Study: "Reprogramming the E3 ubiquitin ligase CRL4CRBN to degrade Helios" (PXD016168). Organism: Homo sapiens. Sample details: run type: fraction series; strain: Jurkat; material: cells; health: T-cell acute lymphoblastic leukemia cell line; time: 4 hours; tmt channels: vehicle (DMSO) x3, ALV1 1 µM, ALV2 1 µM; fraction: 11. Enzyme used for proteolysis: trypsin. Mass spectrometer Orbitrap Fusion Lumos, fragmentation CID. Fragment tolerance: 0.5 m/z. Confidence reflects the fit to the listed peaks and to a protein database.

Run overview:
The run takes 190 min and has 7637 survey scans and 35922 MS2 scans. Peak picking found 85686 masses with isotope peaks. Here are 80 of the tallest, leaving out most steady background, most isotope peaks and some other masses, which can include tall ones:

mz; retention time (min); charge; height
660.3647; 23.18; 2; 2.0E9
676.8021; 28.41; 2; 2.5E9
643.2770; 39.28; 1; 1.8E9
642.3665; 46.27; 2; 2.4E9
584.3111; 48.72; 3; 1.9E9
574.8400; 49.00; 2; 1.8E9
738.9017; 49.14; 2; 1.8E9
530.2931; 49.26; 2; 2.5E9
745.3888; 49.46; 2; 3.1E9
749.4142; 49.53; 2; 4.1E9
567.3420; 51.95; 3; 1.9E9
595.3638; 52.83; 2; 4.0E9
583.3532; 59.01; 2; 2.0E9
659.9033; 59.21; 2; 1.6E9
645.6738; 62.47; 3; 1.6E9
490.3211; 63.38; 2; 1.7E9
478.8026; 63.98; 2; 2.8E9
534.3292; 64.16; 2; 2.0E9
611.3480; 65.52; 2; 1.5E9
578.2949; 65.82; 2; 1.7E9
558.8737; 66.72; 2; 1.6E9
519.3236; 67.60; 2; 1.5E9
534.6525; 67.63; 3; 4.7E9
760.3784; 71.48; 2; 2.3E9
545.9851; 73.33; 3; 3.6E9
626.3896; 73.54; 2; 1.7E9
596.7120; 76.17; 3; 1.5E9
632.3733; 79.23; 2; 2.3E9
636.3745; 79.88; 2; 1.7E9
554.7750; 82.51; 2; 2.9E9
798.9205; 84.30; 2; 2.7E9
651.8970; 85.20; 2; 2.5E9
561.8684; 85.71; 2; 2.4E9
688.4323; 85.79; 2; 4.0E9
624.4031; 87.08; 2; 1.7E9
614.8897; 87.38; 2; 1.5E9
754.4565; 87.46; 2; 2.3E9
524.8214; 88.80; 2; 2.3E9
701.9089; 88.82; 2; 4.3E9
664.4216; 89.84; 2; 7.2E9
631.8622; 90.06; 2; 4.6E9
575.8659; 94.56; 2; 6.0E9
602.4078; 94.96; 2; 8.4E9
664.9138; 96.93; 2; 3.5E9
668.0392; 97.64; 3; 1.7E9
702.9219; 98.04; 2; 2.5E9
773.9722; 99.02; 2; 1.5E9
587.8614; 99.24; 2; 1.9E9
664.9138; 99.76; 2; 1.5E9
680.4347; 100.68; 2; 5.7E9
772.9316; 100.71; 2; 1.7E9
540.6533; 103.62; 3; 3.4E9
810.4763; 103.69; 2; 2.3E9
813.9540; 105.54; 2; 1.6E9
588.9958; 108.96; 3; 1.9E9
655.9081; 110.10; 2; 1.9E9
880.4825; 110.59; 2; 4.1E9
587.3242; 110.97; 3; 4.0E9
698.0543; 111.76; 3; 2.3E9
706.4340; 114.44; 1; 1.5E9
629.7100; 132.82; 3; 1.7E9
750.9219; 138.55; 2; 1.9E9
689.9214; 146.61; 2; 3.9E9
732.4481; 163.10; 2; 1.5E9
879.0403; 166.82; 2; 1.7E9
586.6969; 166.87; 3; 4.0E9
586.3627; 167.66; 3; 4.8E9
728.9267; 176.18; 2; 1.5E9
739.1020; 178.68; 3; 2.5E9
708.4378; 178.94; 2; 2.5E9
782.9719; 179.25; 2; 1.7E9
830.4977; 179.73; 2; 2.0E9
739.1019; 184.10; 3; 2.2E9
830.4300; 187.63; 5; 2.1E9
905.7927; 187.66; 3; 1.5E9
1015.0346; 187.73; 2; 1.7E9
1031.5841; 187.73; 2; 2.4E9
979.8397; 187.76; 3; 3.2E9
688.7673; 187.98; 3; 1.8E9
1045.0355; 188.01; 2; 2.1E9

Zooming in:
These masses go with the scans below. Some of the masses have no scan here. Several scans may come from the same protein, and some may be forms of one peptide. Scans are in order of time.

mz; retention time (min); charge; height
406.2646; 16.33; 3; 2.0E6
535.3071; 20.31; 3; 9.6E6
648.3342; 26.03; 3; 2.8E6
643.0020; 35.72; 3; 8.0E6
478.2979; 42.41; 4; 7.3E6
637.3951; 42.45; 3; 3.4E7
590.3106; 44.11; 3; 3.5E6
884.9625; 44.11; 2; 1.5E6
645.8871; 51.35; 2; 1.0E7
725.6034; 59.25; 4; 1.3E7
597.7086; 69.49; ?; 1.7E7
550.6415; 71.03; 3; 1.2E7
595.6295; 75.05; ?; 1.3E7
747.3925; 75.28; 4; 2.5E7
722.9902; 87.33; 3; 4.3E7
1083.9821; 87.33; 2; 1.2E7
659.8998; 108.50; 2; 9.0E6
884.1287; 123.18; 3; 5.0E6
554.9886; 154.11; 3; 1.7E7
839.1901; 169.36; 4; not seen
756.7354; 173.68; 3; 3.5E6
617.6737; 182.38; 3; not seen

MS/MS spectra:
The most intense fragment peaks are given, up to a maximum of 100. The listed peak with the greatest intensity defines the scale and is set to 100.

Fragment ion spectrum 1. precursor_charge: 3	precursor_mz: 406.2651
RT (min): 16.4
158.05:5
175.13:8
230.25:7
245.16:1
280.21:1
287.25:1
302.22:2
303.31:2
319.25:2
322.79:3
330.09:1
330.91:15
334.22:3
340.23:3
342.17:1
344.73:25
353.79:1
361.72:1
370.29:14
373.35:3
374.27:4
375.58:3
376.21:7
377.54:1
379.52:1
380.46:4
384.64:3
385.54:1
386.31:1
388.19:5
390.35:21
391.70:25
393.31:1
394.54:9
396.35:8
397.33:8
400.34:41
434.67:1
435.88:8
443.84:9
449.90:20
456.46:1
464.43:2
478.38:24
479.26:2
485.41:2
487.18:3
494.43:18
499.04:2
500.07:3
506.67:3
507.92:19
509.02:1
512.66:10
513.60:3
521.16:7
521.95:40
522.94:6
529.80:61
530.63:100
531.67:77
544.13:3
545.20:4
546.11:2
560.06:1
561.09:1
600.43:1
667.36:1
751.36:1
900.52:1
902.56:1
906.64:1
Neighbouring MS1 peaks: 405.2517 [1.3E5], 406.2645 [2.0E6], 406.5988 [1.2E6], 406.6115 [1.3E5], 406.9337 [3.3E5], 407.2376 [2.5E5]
Labelled peaks: y(1) at 175.13, y(3) at 319.25, y(6) 2+ at 443.84, b(2) 2+ at 344.73, b(4) 2+ at 449.90, b(5) 2+ at 478.38, b(6) 2+ at 521.95, y(1)-NH3 at 158.05, precursor-H2O 3+ at 400.34
Candidate peptides:
1. (tmt)-TK(tmt)PLGSR | 80%
Source protein: Tripeptidyl-peptidase 2 (TPP2, P29144), if the peptide is right

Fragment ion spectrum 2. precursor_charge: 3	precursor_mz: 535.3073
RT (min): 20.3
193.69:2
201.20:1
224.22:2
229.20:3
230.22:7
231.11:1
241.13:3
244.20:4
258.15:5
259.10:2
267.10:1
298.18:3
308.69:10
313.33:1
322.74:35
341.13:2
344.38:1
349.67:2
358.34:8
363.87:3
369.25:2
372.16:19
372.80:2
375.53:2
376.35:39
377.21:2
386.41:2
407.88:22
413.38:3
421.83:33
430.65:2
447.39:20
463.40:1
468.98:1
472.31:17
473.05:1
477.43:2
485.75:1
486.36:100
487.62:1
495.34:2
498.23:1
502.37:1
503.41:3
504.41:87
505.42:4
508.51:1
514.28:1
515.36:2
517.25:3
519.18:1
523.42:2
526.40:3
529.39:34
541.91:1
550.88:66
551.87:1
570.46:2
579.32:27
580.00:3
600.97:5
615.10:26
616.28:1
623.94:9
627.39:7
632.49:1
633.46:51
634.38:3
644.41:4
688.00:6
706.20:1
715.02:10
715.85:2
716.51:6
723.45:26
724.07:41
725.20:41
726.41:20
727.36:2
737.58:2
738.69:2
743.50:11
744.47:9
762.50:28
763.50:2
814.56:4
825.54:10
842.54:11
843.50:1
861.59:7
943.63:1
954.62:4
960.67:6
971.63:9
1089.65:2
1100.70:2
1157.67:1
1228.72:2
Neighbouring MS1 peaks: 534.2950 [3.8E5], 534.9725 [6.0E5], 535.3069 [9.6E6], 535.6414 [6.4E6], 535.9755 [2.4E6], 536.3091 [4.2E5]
Labelled peaks: y(1) at 376.35, y(2) at 447.39, y(3) at 504.41, y(4) at 633.46, y(5) at 762.50, y(6) at 861.59, y(7) at 960.67, y(8) at 1089.65, b(1) at 386.41, b(2) 2+ at 258.15, b(3) at 644.41, b(3) 2+ at 322.74, b(4) at 743.50, b(4) 2+ at 372.16, b(5) at 842.54, b(5) 2+ at 421.83, b(6) at 971.63, b(7) at 1100.70, b(7) 2+ at 550.88, b(8) at 1157.67, b(8) 2+ at 579.32, b(9) at 1228.72, b(9) 2+ at 615.10, y(9)-H2O 2+ at 600.97, b(3)-NH3 at 627.39, b(5)-NH3 at 825.54, b(6)-NH3 at 954.62, b(6)-H2O 2+ at 477.43, a(1) or y(1)-H2O at 358.34, b(6) 2+ or y(3)-H2O at 486.36, precursor-H2O 3+ at 529.39, y(1) M+1 at 377.21, y(3) M+1 at 505.42, y(4) M+1 at 634.38, y(5) M+1 at 763.50, b(5) M+1 at 843.50
Candidate peptides:
1. (tmt)-REEVVEEGAK(tmt) | 99%
Source protein: Microtubule-associated protein 1A (MAP1A, P78559)

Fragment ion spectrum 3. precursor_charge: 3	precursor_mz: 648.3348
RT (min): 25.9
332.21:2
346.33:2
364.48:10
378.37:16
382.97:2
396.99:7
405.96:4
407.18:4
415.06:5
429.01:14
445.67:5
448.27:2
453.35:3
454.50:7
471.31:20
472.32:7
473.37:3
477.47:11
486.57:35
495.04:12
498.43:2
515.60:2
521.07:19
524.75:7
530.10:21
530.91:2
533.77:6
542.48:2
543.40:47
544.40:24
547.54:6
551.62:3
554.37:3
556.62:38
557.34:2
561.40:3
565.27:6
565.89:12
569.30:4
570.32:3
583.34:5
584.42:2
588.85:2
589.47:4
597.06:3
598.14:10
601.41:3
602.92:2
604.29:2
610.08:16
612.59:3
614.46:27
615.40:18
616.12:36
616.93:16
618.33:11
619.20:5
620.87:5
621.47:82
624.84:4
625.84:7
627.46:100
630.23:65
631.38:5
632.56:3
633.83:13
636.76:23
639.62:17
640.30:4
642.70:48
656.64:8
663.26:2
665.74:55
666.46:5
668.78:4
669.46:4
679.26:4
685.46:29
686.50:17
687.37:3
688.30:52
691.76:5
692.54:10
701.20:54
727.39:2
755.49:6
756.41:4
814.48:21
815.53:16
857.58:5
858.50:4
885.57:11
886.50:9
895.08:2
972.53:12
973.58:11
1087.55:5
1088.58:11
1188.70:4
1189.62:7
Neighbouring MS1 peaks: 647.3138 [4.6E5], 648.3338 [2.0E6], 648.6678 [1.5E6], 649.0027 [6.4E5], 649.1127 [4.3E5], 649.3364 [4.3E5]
Labelled peaks: y(5) at 543.40, y(6) at 614.46, y(7) at 685.46, y(8) at 814.48, y(9) at 885.57, y(10) at 972.53, y(11) at 1087.55, y(12) at 1188.70, b(2) at 448.27, b(3) at 561.40, b(4) at 618.33, b(5) at 755.49, b(5) 2+ at 378.37, b(6) 2+ at 429.01, b(8) 2+ at 530.10, b(10) 2+ at 630.23, b(11) 2+ at 665.74, b(12) 2+ at 701.20, b(8)-H2O 2+ at 521.07, b(9)-H2O 2+ at 556.62, b(11)-H2O 2+ at 656.64, b(7) 2+ or y(10) 2+ at 486.57, precursor-H2O 3+ at 642.70, b(4) M+1 at 619.20, y(7) M+1 at 686.50
Candidate peptides:
1. (tmt)-AM(ox)IGHTDSAEAAPGTIR | 99%
Source protein: Nucleoside diphosphate kinase, mitochondrial (NME4, O00746)

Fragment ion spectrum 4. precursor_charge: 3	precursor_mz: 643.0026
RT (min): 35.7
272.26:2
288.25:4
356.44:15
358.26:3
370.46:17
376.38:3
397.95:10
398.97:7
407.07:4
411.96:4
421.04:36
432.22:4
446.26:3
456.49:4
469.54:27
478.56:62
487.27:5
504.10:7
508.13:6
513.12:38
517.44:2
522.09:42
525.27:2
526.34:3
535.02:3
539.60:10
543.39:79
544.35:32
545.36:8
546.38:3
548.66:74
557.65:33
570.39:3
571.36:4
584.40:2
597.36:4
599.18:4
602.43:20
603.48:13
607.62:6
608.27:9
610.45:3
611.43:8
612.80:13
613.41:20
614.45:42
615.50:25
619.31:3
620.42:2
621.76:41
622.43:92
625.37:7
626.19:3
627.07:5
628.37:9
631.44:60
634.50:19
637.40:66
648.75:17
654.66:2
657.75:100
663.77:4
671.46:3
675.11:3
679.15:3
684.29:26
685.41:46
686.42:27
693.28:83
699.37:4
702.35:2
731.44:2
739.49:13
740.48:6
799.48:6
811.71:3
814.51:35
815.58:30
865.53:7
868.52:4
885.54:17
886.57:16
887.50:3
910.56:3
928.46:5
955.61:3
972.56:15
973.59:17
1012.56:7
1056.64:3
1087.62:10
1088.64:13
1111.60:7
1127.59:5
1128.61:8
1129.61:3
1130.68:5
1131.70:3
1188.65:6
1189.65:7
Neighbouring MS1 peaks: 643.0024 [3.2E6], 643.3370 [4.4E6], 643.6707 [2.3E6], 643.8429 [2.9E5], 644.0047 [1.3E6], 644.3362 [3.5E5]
Against scan 3, this peptide measures about 16.00 Da lighter. Recurring here: that scan's y(5), y(6), y(7), y(8), y(9), y(10), y(11) and y(12). Shifted by that mass, divided by the ion's charge: scan 3's b(2) to 432.22, b(4) to 602.43, b(5) to 739.49, b(5) 2+ to 370.46, b(6) 2+ to 421.04.
Labelled peaks: y(2) at 288.25, y(4) at 446.26, y(5) at 543.39, y(6) at 614.45, y(7) at 685.41, y(8) at 814.51, y(9) at 885.54, y(10) at 972.56, y(11) at 1087.62, y(12) at 1188.65, b(2) at 432.22, b(4) at 602.43, b(5) at 739.49, b(5) 2+ at 370.46, b(6) 2+ at 421.04, b(7) 2+ at 478.56, b(8) 2+ at 522.09, b(9) 2+ at 557.65, b(10) 2+ at 621.76, b(11) 2+ at 657.75, b(12) 2+ at 693.28, y(5)-NH3 at 526.34, y(6)-NH3 at 597.36, b(4)-H2O at 584.40, b(10)-H2O 2+ at 612.80, a(3) at 517.44, precursor-H2O 3+ at 637.40, y(7) M+1 at 686.42, b(5) M+1 at 740.48
Candidate peptides:
1. (tmt)-AMIGHTDSAEAAPGTIR | 99%
Source protein: Nucleoside diphosphate kinase, mitochondrial (NME4, O00746)

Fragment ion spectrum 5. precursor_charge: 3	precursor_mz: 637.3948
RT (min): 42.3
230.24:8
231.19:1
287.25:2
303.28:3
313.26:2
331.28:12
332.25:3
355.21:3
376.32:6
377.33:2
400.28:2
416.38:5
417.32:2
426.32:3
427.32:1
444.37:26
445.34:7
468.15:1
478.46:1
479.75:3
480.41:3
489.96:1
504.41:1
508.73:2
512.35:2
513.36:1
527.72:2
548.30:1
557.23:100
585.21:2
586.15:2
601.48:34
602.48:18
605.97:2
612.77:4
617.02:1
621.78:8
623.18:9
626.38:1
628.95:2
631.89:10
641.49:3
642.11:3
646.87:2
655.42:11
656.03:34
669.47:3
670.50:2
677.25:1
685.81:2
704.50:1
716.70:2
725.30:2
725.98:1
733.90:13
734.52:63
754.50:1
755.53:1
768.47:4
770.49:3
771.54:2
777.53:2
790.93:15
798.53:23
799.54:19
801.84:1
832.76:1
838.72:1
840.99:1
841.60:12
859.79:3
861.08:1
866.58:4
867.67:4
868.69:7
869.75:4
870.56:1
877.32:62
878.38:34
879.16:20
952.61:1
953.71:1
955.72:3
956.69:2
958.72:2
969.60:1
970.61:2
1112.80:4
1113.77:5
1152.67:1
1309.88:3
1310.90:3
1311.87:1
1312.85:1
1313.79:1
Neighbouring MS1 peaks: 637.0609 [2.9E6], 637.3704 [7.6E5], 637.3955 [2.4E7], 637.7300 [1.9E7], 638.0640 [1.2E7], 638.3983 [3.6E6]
Labelled peaks: y(1) at 376.32, y(3) at 601.48, y(4) at 958.72, y(6) at 1112.80, y(6) 2+ at 557.23, y(9) 2+ at 733.90, y(10) 2+ at 790.93, b(1) at 331.28, b(2) at 444.37, b(4) at 669.47, b(5) at 798.53, b(7) at 952.61, b(8) at 1309.88, b(8) 2+ at 655.42, b(2)-H2O at 426.32, a(1) at 303.28, a(2) at 416.38, a(4) at 641.49, precursor-H2O 3+ at 631.89, y(1) M+1 at 377.33, b(2) M+1 at 445.34
Candidate peptides:
1. (tmt)-TLPQEPGK(tmt)PQK(tmt) | 99%
Source protein: Microtubule-associated protein 1A (MAP1A, P78559)

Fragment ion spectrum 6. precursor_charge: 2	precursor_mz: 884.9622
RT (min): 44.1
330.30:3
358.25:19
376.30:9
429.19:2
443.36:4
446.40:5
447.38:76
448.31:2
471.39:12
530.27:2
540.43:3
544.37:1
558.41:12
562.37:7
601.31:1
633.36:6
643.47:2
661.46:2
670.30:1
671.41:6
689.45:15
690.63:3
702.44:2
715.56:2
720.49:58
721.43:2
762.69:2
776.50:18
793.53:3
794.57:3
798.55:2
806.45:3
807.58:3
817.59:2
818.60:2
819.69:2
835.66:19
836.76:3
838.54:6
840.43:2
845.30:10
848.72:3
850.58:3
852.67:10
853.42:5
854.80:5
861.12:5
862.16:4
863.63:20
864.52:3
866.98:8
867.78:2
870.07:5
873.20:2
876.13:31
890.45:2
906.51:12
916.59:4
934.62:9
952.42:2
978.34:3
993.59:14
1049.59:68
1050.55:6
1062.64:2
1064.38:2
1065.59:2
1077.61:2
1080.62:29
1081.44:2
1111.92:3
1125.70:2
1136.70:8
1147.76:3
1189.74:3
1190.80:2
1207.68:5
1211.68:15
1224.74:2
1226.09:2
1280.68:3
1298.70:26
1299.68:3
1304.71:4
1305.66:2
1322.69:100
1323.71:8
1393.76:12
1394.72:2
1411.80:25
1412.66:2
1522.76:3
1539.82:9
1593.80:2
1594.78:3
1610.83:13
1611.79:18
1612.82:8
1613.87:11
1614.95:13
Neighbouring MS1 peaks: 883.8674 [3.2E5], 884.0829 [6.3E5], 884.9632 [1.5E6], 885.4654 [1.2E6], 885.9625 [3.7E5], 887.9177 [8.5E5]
Labelled peaks: y(1) at 376.30, y(2) at 447.38, y(3) at 562.37, y(4) at 633.36, y(5) at 720.49, y(6) at 835.66, y(7) at 906.51, y(8) at 993.59, y(9) at 1080.62, y(10) at 1211.68, y(11) at 1298.70, y(12) at 1411.80, b(1) at 358.25, b(2) at 471.39, b(3) at 558.41, b(4) at 689.45, b(5) at 776.50, b(6) at 863.63, b(7) at 934.62, b(8) at 1049.59, b(9) at 1136.70, b(10) at 1207.68, b(11) at 1322.69, b(12) at 1393.76, y(6)-H2O at 817.59, y(9)-H2O at 1062.64, y(11)-H2O at 1280.68, b(3)-H2O at 540.43, b(4)-H2O at 671.41, b(7)-H2O at 916.59, b(10)-H2O at 1189.74, b(11)-H2O at 1304.71, a(1) at 330.30, a(2) at 443.36, a(4) at 661.46, precursor-H2O 2+ at 876.13, y(2) M+1 at 448.31, b(4) M+1 at 690.63, y(5) M+1 at 721.43, y(6) M+1 at 836.76, b(6) M+1 at 864.52, b(8) M+1 at 1050.55, y(9) M+1 at 1081.44, b(10)-H2O M+1 at 1190.80, y(11) M+1 at 1299.68, b(11) M+1 at 1323.71, y(12) M+1 at 1412.66
Candidate peptides:
1. (tmt)-QLSMSSADSADAK(tmt) | 99%
Source protein: Protein PRRC2B (PRRC2B, Q5JSZ5)

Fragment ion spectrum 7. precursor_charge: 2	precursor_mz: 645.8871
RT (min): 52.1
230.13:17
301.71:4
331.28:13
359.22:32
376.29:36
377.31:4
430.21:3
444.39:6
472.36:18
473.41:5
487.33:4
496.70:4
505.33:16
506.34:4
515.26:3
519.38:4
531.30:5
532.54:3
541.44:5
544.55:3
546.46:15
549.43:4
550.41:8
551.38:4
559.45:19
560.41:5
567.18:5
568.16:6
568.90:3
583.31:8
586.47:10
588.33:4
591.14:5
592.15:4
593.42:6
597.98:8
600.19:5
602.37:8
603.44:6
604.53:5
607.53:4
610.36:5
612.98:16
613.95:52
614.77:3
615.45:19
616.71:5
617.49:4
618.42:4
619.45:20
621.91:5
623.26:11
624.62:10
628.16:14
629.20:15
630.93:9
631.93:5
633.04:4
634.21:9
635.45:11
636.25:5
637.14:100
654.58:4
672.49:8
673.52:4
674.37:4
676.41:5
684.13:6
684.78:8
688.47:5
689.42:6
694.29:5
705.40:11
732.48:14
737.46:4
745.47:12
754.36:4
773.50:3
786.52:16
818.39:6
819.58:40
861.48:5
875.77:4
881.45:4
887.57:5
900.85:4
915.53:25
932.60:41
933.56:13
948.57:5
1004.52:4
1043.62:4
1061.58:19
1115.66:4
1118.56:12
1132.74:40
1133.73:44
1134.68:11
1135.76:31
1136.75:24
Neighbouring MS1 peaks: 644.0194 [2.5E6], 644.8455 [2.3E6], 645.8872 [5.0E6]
Labelled peaks: y(1) at 376.29, y(2) at 505.33, y(3) at 619.45, y(4) at 732.48, y(5) at 819.58, y(6) at 932.60, b(1) at 359.22, b(2) at 472.36, b(3) at 559.45, b(4) at 672.49, b(5) at 786.52, b(6) at 915.53, y(2)-H2O at 487.33, y(3)-NH3 at 602.37, b(3)-H2O at 541.44, a(1) at 331.28, a(2) at 444.39, a(3) at 531.30, a(6) at 887.57, precursor-H2O 2+ at 637.14, y(1) M+1 at 377.31, b(2) M+1 at 473.41, y(2) M+1 at 506.34, b(3) M+1 at 560.41, b(4) M+1 at 673.52, y(6) M+1 at 933.56
Candidate peptides:
1. (tmt)-ELSLNEK(tmt) | 98%
Source protein: Transducin-like enhancer protein 4 (TLE4, Q04727)

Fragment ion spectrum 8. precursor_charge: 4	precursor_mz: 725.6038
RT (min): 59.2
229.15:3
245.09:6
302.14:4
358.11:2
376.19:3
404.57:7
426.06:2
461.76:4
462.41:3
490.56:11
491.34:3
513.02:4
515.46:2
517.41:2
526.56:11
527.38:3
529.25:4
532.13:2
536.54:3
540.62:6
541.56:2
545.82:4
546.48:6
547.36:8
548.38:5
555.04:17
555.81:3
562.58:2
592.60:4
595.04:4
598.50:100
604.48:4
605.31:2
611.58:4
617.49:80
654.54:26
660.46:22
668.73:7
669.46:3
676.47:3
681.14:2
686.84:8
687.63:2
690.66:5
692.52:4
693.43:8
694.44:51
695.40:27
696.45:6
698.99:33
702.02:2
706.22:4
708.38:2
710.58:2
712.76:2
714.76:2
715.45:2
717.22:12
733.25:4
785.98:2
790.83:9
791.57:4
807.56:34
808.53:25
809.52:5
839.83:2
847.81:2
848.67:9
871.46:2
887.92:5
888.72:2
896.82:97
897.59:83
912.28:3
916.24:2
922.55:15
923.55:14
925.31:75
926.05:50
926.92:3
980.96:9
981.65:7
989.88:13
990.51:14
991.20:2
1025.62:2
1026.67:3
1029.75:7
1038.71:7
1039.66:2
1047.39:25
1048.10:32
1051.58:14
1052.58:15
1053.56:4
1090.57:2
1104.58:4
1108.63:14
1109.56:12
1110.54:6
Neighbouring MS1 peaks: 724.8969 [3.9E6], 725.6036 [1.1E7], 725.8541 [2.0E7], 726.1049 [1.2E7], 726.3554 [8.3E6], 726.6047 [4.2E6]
Labelled peaks: y(8) 2+ at 490.56, y(13) 2+ at 790.83, y(15) 2+ at 896.82, y(16) 2+ at 925.31, y(17) 2+ at 989.88, y(18) 2+ at 1047.39, b(3) at 547.36, b(4) at 694.44, b(5) at 807.56, b(6) at 922.55, b(7) at 1051.58, b(7) 2+ at 526.56, b(8) at 1108.63, b(8) 2+ at 555.04, b(4) M+1 at 695.40, b(8) M+1 at 1109.56
Candidate peptides:
1. (tmt)-ESTFLDEGPDDEQEVPLREHATR | 99%
Source protein: Microtubule-associated protein 1A (MAP1A, P78559)

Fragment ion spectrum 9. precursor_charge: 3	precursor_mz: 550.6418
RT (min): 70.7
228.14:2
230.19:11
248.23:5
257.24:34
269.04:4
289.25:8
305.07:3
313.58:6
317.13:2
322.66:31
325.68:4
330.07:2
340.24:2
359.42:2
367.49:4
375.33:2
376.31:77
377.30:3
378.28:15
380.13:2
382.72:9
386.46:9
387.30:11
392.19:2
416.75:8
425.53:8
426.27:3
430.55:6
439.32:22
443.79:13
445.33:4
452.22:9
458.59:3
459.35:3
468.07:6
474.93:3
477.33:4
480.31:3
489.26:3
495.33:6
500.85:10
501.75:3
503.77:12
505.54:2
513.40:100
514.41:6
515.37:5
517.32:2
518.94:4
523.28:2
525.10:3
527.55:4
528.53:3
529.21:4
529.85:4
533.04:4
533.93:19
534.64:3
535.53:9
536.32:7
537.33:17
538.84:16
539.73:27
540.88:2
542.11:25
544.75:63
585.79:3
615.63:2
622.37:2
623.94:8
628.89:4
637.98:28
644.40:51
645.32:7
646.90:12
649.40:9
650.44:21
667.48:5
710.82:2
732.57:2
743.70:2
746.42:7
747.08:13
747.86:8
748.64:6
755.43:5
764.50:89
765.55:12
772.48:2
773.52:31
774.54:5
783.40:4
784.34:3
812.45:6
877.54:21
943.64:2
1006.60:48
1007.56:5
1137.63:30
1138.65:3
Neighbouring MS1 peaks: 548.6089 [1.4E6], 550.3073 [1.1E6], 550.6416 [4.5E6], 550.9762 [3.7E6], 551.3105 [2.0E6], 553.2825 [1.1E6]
Labelled peaks: y(1) at 376.31, y(2) at 513.40, y(2) 2+ at 257.24, y(3) at 644.40, y(3) 2+ at 322.66, y(4) at 773.52, y(4) 2+ at 387.30, y(5) 2+ at 443.79, y(6) 2+ at 500.85, y(9) 2+ at 667.48, b(2) at 480.31, b(3) at 537.33, b(4) at 650.44, b(5) at 764.50, b(5) 2+ at 382.72, b(6) at 877.54, b(6) 2+ at 439.32, b(7) at 1006.60, b(7) 2+ at 503.77, b(8) at 1137.63, b(9) 2+ at 637.98, y(4)-H2O at 755.43, b(5)-H2O at 746.42, a(1) at 289.25, a(2) at 452.22, precursor-H2O 3+ at 544.75, y(1) M+1 at 377.30, y(2) M+1 at 514.41, y(3) M+1 at 645.32, b(5) M+1 at 765.55, y(4) M+1 at 774.54, b(7) M+1 at 1007.56, b(8) M+1 at 1138.65
Candidate peptides:
1. (tmt)-SYGLNIEMHK(tmt) | 99%
Source protein: Transducin-like enhancer protein 4 (TLE4, Q04727) (or a close relative)

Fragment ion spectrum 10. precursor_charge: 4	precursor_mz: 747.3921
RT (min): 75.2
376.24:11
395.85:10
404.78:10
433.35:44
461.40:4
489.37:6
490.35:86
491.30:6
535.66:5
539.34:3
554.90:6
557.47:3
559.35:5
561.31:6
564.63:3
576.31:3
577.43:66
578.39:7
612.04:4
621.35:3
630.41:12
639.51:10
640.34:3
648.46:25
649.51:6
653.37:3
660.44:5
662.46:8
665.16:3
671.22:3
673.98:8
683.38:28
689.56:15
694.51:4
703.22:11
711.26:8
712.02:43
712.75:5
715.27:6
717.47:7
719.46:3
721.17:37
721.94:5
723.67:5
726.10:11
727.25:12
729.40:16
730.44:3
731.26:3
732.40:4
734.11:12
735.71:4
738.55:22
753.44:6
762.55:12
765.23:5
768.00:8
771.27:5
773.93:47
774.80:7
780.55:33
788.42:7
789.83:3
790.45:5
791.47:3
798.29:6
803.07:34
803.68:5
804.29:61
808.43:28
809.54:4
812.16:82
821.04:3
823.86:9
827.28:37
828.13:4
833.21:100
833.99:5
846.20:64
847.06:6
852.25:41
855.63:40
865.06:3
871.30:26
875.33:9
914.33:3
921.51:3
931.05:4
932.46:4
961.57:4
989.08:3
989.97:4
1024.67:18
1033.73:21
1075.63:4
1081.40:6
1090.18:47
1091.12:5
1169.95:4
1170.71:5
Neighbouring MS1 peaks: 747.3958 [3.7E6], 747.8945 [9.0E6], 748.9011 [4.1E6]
Labelled peaks: y(1) at 376.24, y(2) at 433.35, y(3) at 490.35, y(4) at 577.43, y(5) at 648.46, y(6) at 808.43, y(6) 2+ at 404.78, y(7) at 921.51, y(11) 2+ at 639.51, y(13) 2+ at 732.40, b(11) 2+ at 712.02, b(12) 2+ at 762.55, b(13) 2+ at 812.16, b(14) 2+ at 855.63, b(16) 2+ at 961.57, b(18) 2+ at 1033.73, b(18) 3+ at 689.56, b(19) 2+ at 1090.18, b(19) 3+ at 727.25, b(20) 3+ at 780.55, b(21) 3+ at 804.29, b(23) 3+ at 852.25, b(24) 3+ at 871.30, y(4)-H2O at 559.35, y(5)-H2O at 630.41, y(6)-H2O at 790.45, y(12)-H2O 2+ at 673.98, b(13)-H2O 2+ at 803.07, b(18)-H2O 2+ at 1024.67, y(3) M+1 at 491.30, y(4) M+1 at 578.39, y(5) M+1 at 649.51, y(6) M+1 at 809.54
Candidate peptides:
1. (tmt)-HIGHTGYLNTVTVSPDGSLC(cam)ASGGK(tmt) | 99%
Source protein: Small ribosomal subunit protein RACK1 (RACK1, P63244)

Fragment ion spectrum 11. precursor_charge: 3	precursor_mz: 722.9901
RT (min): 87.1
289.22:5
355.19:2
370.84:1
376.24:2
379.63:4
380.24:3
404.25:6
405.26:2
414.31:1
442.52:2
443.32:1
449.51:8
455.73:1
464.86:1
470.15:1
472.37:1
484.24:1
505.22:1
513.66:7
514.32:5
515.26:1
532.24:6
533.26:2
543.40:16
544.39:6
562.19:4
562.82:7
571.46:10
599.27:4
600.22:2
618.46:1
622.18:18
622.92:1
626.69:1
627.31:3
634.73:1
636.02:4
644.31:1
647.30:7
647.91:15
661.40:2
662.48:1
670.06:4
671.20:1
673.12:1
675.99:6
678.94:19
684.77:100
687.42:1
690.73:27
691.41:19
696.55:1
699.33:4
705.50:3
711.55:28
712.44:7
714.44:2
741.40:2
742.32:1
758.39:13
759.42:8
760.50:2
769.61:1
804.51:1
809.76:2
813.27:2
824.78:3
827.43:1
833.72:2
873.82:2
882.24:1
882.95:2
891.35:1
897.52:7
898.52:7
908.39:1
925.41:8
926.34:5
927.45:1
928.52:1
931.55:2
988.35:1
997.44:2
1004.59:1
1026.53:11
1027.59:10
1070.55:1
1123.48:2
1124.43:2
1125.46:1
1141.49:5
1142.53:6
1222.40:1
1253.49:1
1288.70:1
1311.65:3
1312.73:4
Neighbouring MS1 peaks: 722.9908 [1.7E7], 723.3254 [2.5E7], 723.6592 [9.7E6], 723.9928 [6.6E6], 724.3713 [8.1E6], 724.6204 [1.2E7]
Labelled peaks: y(2) at 289.22, y(3) at 404.25, y(4) at 532.24, y(6) at 758.39, y(7) at 925.41, y(9) at 1141.49, y(10) 2+ at 636.02, b(3) at 543.40, b(5) at 711.55, b(6) at 897.52, b(9) 2+ at 622.18, y(8)-H3PO4 at 928.52, y(9)-NH3 at 1124.43, b(10)-H3PO4 at 1311.65, y(9) 2+ or b(8) 2+ at 571.46, y(8) or b(7) at 1026.53, precursor-H3PO4 3+ at 690.73, y(3) M+1 at 405.26, y(4) M+1 at 533.26, b(3) M+1 at 544.39, b(5) M+1 at 712.44, y(6) M+1 at 759.42, y(7) M+1 at 926.34, y(9)-NH3 M+1 at 1125.46
Candidate peptides:
1. (tmt)-ELAPAWEDTS(ph)PEQDNR | 98%
Source protein: Microtubule-associated protein 1A (MAP1A, P78559)

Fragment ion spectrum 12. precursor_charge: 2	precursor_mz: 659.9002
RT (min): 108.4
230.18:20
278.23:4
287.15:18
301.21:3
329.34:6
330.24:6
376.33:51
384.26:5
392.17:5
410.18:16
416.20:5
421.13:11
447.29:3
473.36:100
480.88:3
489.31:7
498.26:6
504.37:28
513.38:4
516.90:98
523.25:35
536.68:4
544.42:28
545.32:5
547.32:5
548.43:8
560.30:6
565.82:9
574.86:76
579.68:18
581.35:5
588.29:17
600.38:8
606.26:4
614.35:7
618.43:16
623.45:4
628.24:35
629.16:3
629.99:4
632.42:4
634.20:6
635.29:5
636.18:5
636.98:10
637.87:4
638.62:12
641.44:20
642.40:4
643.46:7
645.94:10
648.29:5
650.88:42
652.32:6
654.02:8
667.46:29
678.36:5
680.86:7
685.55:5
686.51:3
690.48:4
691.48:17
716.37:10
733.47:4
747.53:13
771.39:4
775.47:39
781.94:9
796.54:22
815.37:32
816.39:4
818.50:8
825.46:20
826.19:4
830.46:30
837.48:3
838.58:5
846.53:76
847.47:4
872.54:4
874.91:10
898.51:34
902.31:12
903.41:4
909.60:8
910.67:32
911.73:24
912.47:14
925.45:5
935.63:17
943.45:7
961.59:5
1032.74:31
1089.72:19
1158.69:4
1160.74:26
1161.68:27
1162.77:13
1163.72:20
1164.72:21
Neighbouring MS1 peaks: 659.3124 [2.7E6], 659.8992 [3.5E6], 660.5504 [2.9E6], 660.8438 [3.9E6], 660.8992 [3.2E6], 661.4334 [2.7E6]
Labelled peaks: y(1) at 376.33, y(2) at 473.36, y(3) at 544.42, y(4) at 691.48, y(5) at 838.58, y(6) at 935.63, y(7) at 1032.74, y(7) 2+ at 516.90, b(1) at 287.15, b(2) at 384.26, b(5) at 775.47, b(6) at 846.53, a(4) at 600.38, a(5) at 747.53, a(6) at 818.50, precursor-H2O 2+ at 650.88, y(3) M+1 at 545.32, b(6) M+1 at 847.47
Candidate peptides:
1. (tmt)-GPPFFAPK(tmt) | 99%
Source protein: Regulation of nuclear pre-mRNA domain-containing protein 2 (RPRD2, Q5VT52)

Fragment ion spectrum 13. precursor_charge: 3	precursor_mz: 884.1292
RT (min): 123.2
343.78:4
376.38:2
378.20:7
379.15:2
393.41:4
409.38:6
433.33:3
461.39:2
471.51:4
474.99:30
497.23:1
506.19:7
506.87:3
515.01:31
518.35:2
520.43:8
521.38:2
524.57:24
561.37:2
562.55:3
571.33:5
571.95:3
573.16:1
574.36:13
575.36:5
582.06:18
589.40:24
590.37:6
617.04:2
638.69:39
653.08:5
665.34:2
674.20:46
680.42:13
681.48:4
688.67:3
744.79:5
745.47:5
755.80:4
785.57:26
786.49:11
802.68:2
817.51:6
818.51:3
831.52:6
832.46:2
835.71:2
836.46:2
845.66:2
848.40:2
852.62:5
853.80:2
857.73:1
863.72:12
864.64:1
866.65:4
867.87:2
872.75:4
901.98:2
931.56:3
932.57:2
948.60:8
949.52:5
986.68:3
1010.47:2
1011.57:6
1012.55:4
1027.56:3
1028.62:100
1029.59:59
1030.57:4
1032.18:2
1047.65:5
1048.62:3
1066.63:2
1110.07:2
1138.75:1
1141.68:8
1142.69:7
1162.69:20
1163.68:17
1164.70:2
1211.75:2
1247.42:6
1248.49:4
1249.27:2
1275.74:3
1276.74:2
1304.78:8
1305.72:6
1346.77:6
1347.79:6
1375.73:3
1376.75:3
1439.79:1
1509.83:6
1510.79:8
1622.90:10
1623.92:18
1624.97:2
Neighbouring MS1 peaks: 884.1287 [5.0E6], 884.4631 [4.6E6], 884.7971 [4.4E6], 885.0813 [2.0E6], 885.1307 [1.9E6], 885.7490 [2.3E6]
Labelled peaks: y(1) at 376.38, y(3) at 520.43, y(4) at 680.42, y(5) at 817.51, y(5) 2+ at 409.38, y(6) at 931.56, y(7) at 1028.62, y(7) 2+ at 515.01, y(8) at 1141.68, y(9) at 1304.78, y(10) at 1375.73, b(3) at 461.39, b(4) at 518.35, b(5) at 589.40, b(7) at 785.57, b(8) at 948.60, b(8) 2+ at 474.99, b(9) at 1047.65, b(9) 2+ at 524.57, b(10) at 1162.69, b(10) 2+ at 582.06, b(11) at 1275.74, b(11) 2+ at 638.69, b(12) at 1346.77, b(12) 2+ at 674.20, b(13) at 1509.83, b(14) at 1622.90, y(7)-NH3 at 1011.57, y(3) M+1 at 521.38, b(5) M+1 at 590.37, y(4) M+1 at 681.48, b(7) M+1 at 786.49, y(5) M+1 at 818.51, y(6) M+1 at 932.57, b(8) M+1 at 949.52, y(7)-NH3 M+1 at 1012.55, y(7) M+1 at 1029.59, b(9) M+1 at 1048.62, y(8) M+1 at 1142.69, b(10) M+1 at 1163.68, b(11) M+1 at 1276.74, y(9) M+1 at 1305.72, b(12) M+1 at 1347.79, y(10) M+1 at 1376.75
Candidate peptides:
1. (tmt)-GSSGAPVYVDLAYIPNHC(cam)SGK(tmt) | 99%
Source protein: Microtubule-associated protein 1A (MAP1A, P78559)

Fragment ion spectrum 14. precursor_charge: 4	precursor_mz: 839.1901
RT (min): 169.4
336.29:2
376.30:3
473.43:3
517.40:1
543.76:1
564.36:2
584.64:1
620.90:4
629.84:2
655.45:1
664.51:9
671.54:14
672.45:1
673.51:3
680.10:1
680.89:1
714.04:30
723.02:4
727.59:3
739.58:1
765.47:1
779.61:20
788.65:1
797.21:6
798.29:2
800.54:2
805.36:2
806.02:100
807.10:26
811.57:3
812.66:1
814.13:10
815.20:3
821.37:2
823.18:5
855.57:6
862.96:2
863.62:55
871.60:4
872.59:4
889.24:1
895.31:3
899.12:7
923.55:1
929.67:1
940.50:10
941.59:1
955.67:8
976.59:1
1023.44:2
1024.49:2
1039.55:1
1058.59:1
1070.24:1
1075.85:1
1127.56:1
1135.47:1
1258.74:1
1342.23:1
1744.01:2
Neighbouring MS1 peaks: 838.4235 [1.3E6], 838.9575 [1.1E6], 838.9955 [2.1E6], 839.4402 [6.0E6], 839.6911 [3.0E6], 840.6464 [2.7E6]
Labelled peaks: y(1) at 376.30, y(2) at 473.43, y(4) at 671.54, y(11) 2+ at 714.04, y(13) 2+ at 806.02, y(14) 2+ at 855.57, y(15) 2+ at 899.12, b(11) 2+ at 673.51, b(12) 2+ at 723.02, b(13) 2+ at 779.61, b(14) 2+ at 823.18, b(15) at 1744.01, b(14)-H2O 2+ at 814.13, b(15)-H2O 2+ at 863.62, y(16) 2+ or b(17)-H2O 2+ at 955.67, y(4) M+1 at 672.45
Candidate peptides:
1. (tmt)-SLSPEDAESLSVLSVPSPDTANQEPTPK(tmt) | 90%
Source protein: Microtubule-associated protein 1A (MAP1A, P78559)

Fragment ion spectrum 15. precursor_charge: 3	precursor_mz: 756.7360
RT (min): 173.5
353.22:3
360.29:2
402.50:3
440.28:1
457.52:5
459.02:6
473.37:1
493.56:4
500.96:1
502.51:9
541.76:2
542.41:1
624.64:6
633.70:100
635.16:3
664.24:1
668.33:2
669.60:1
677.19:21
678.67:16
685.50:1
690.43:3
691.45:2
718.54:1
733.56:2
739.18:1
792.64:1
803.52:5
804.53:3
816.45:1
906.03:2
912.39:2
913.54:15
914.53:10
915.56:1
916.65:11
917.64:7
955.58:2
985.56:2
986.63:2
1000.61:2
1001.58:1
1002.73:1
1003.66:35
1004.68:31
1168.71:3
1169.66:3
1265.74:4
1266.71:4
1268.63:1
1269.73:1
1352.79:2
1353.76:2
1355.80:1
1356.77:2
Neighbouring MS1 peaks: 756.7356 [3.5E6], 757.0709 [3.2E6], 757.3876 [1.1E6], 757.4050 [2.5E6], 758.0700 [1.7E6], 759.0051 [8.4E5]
Labelled peaks: y(8) at 913.54, y(8) 2+ at 457.52, y(9) at 1000.61, y(11) at 1168.71, y(12) at 1265.74, y(12) 2+ at 633.70, y(13) 2+ at 677.19, y(14) 2+ at 733.56, b(4) at 690.43, b(5) at 803.52, b(6) at 916.65, b(7) at 1003.66, b(7) 2+ at 502.51, b(10) 2+ at 635.16, b(11) at 1355.80, b(11) 2+ at 678.67, b(5) M+1 at 804.53, y(8) M+1 at 914.53, b(6) M+1 at 917.64, y(9) M+1 at 1001.58, y(11) M+1 at 1169.66
Candidate peptides:
1. (tmt)-SPFEIISPPASPPEMVGQR | 99%
Source protein: Microtubule-associated protein 1A (MAP1A, P78559)

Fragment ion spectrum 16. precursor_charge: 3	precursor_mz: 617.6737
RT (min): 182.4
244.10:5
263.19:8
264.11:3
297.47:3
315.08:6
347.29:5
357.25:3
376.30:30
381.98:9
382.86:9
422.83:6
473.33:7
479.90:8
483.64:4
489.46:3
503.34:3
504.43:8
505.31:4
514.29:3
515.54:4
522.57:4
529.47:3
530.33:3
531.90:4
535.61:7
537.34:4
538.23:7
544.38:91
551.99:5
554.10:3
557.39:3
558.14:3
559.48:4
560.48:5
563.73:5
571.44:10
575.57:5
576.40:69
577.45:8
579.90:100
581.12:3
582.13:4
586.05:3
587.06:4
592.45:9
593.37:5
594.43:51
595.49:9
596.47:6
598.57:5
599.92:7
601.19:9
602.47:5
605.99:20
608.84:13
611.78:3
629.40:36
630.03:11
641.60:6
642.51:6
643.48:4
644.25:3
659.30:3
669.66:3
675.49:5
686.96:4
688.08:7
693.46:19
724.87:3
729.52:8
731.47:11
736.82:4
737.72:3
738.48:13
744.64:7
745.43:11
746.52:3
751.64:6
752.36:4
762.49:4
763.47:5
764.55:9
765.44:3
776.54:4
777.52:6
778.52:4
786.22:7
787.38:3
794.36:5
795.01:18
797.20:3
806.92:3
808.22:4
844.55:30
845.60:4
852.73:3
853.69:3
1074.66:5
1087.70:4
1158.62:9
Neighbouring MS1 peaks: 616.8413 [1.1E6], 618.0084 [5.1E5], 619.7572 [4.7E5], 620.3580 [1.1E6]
Labelled peaks: y(1) at 376.30, y(2) at 594.43, y(3) at 693.46, y(4) at 764.55, y(4) 2+ at 382.86, y(6) 2+ at 504.43, b(2) at 503.34, b(4) at 731.47, b(5) at 844.55, b(6) 2+ at 479.90, b(7) at 1087.70, b(7) 2+ at 544.38, b(8) at 1158.62, b(8) 2+ at 579.90, b(9) 2+ at 629.40, b(10) 2+ at 738.48, y(2)-H2O at 576.40, y(2)-H2O M+1 at 577.45, y(2) M+1 at 595.49, y(4) M+1 at 765.44, b(5) M+1 at 845.60
Candidate peptides:
1. (tmt)-IC(cam)EVINEAVW(diox)K(tmt) | 90%
Source protein: Tripeptidyl-peptidase 2 (TPP2, P29144)

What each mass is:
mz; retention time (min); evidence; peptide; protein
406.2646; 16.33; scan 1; (tmt)-TK(tmt)PLGSR (uncertain); TPP2, if the peptide is right
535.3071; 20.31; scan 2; (tmt)-REEVVEEGAK(tmt); MAP1A
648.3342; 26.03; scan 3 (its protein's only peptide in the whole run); (tmt)-AM(ox)IGHTDSAEAAPGTIR; NME4 (rests on one peptide)
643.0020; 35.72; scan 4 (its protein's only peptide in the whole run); (tmt)-AMIGHTDSAEAAPGTIR; NME4 (rests on one peptide)
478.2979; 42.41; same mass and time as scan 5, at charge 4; (tmt)-TLPQEPGK(tmt)PQK(tmt); MAP1A
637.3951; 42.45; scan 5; (tmt)-TLPQEPGK(tmt)PQK(tmt); MAP1A
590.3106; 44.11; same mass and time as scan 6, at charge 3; (tmt)-QLSMSSADSADAK(tmt); PRRC2B
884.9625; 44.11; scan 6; (tmt)-QLSMSSADSADAK(tmt); PRRC2B
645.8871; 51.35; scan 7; (tmt)-ELSLNEK(tmt); TLE4
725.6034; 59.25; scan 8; (tmt)-ESTFLDEGPDDEQEVPLREHATR; MAP1A
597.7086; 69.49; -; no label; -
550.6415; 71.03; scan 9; (tmt)-SYGLNIEMHK(tmt); TLE4 (or a close relative)
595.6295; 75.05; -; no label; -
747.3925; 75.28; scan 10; (tmt)-HIGHTGYLNTVTVSPDGSLC(cam)ASGGK(tmt); RACK1
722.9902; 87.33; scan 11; (tmt)-ELAPAWEDTS(ph)PEQDNR; MAP1A
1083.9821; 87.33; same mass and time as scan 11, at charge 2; (tmt)-ELAPAWEDTS(ph)PEQDNR; MAP1A
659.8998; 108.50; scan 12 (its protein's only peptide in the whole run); (tmt)-GPPFFAPK(tmt); RPRD2 (rests on one peptide)
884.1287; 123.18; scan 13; (tmt)-GSSGAPVYVDLAYIPNHC(cam)SGK(tmt); MAP1A
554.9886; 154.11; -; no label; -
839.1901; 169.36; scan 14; (tmt)-SLSPEDAESLSVLSVPSPDTANQEPTPK(tmt); MAP1A
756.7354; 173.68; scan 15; (tmt)-SPFEIISPPASPPEMVGQR; MAP1A
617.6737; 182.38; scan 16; (tmt)-IC(cam)EVINEAVW(diox)K(tmt); TPP2

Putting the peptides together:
- Scans 2, 5, 8, 11, 13, 14 and 15: 7 peptides of Microtubule-associated protein 1A (MAP1A, P78559). These scans cover residues 337-346, 1124-1134, 1144-1171, 1666-1681, 1726-1748, 1791-1809 and 2685-2705 of its 2803 residues.
- Scans 7 and 9: 2 peptides of Transducin-like enhancer protein 4 (TLE4, Q04727). These scans cover residues 74-83 and 309-315 of its 773 residues. 1 of the peptides could also come from a close relative.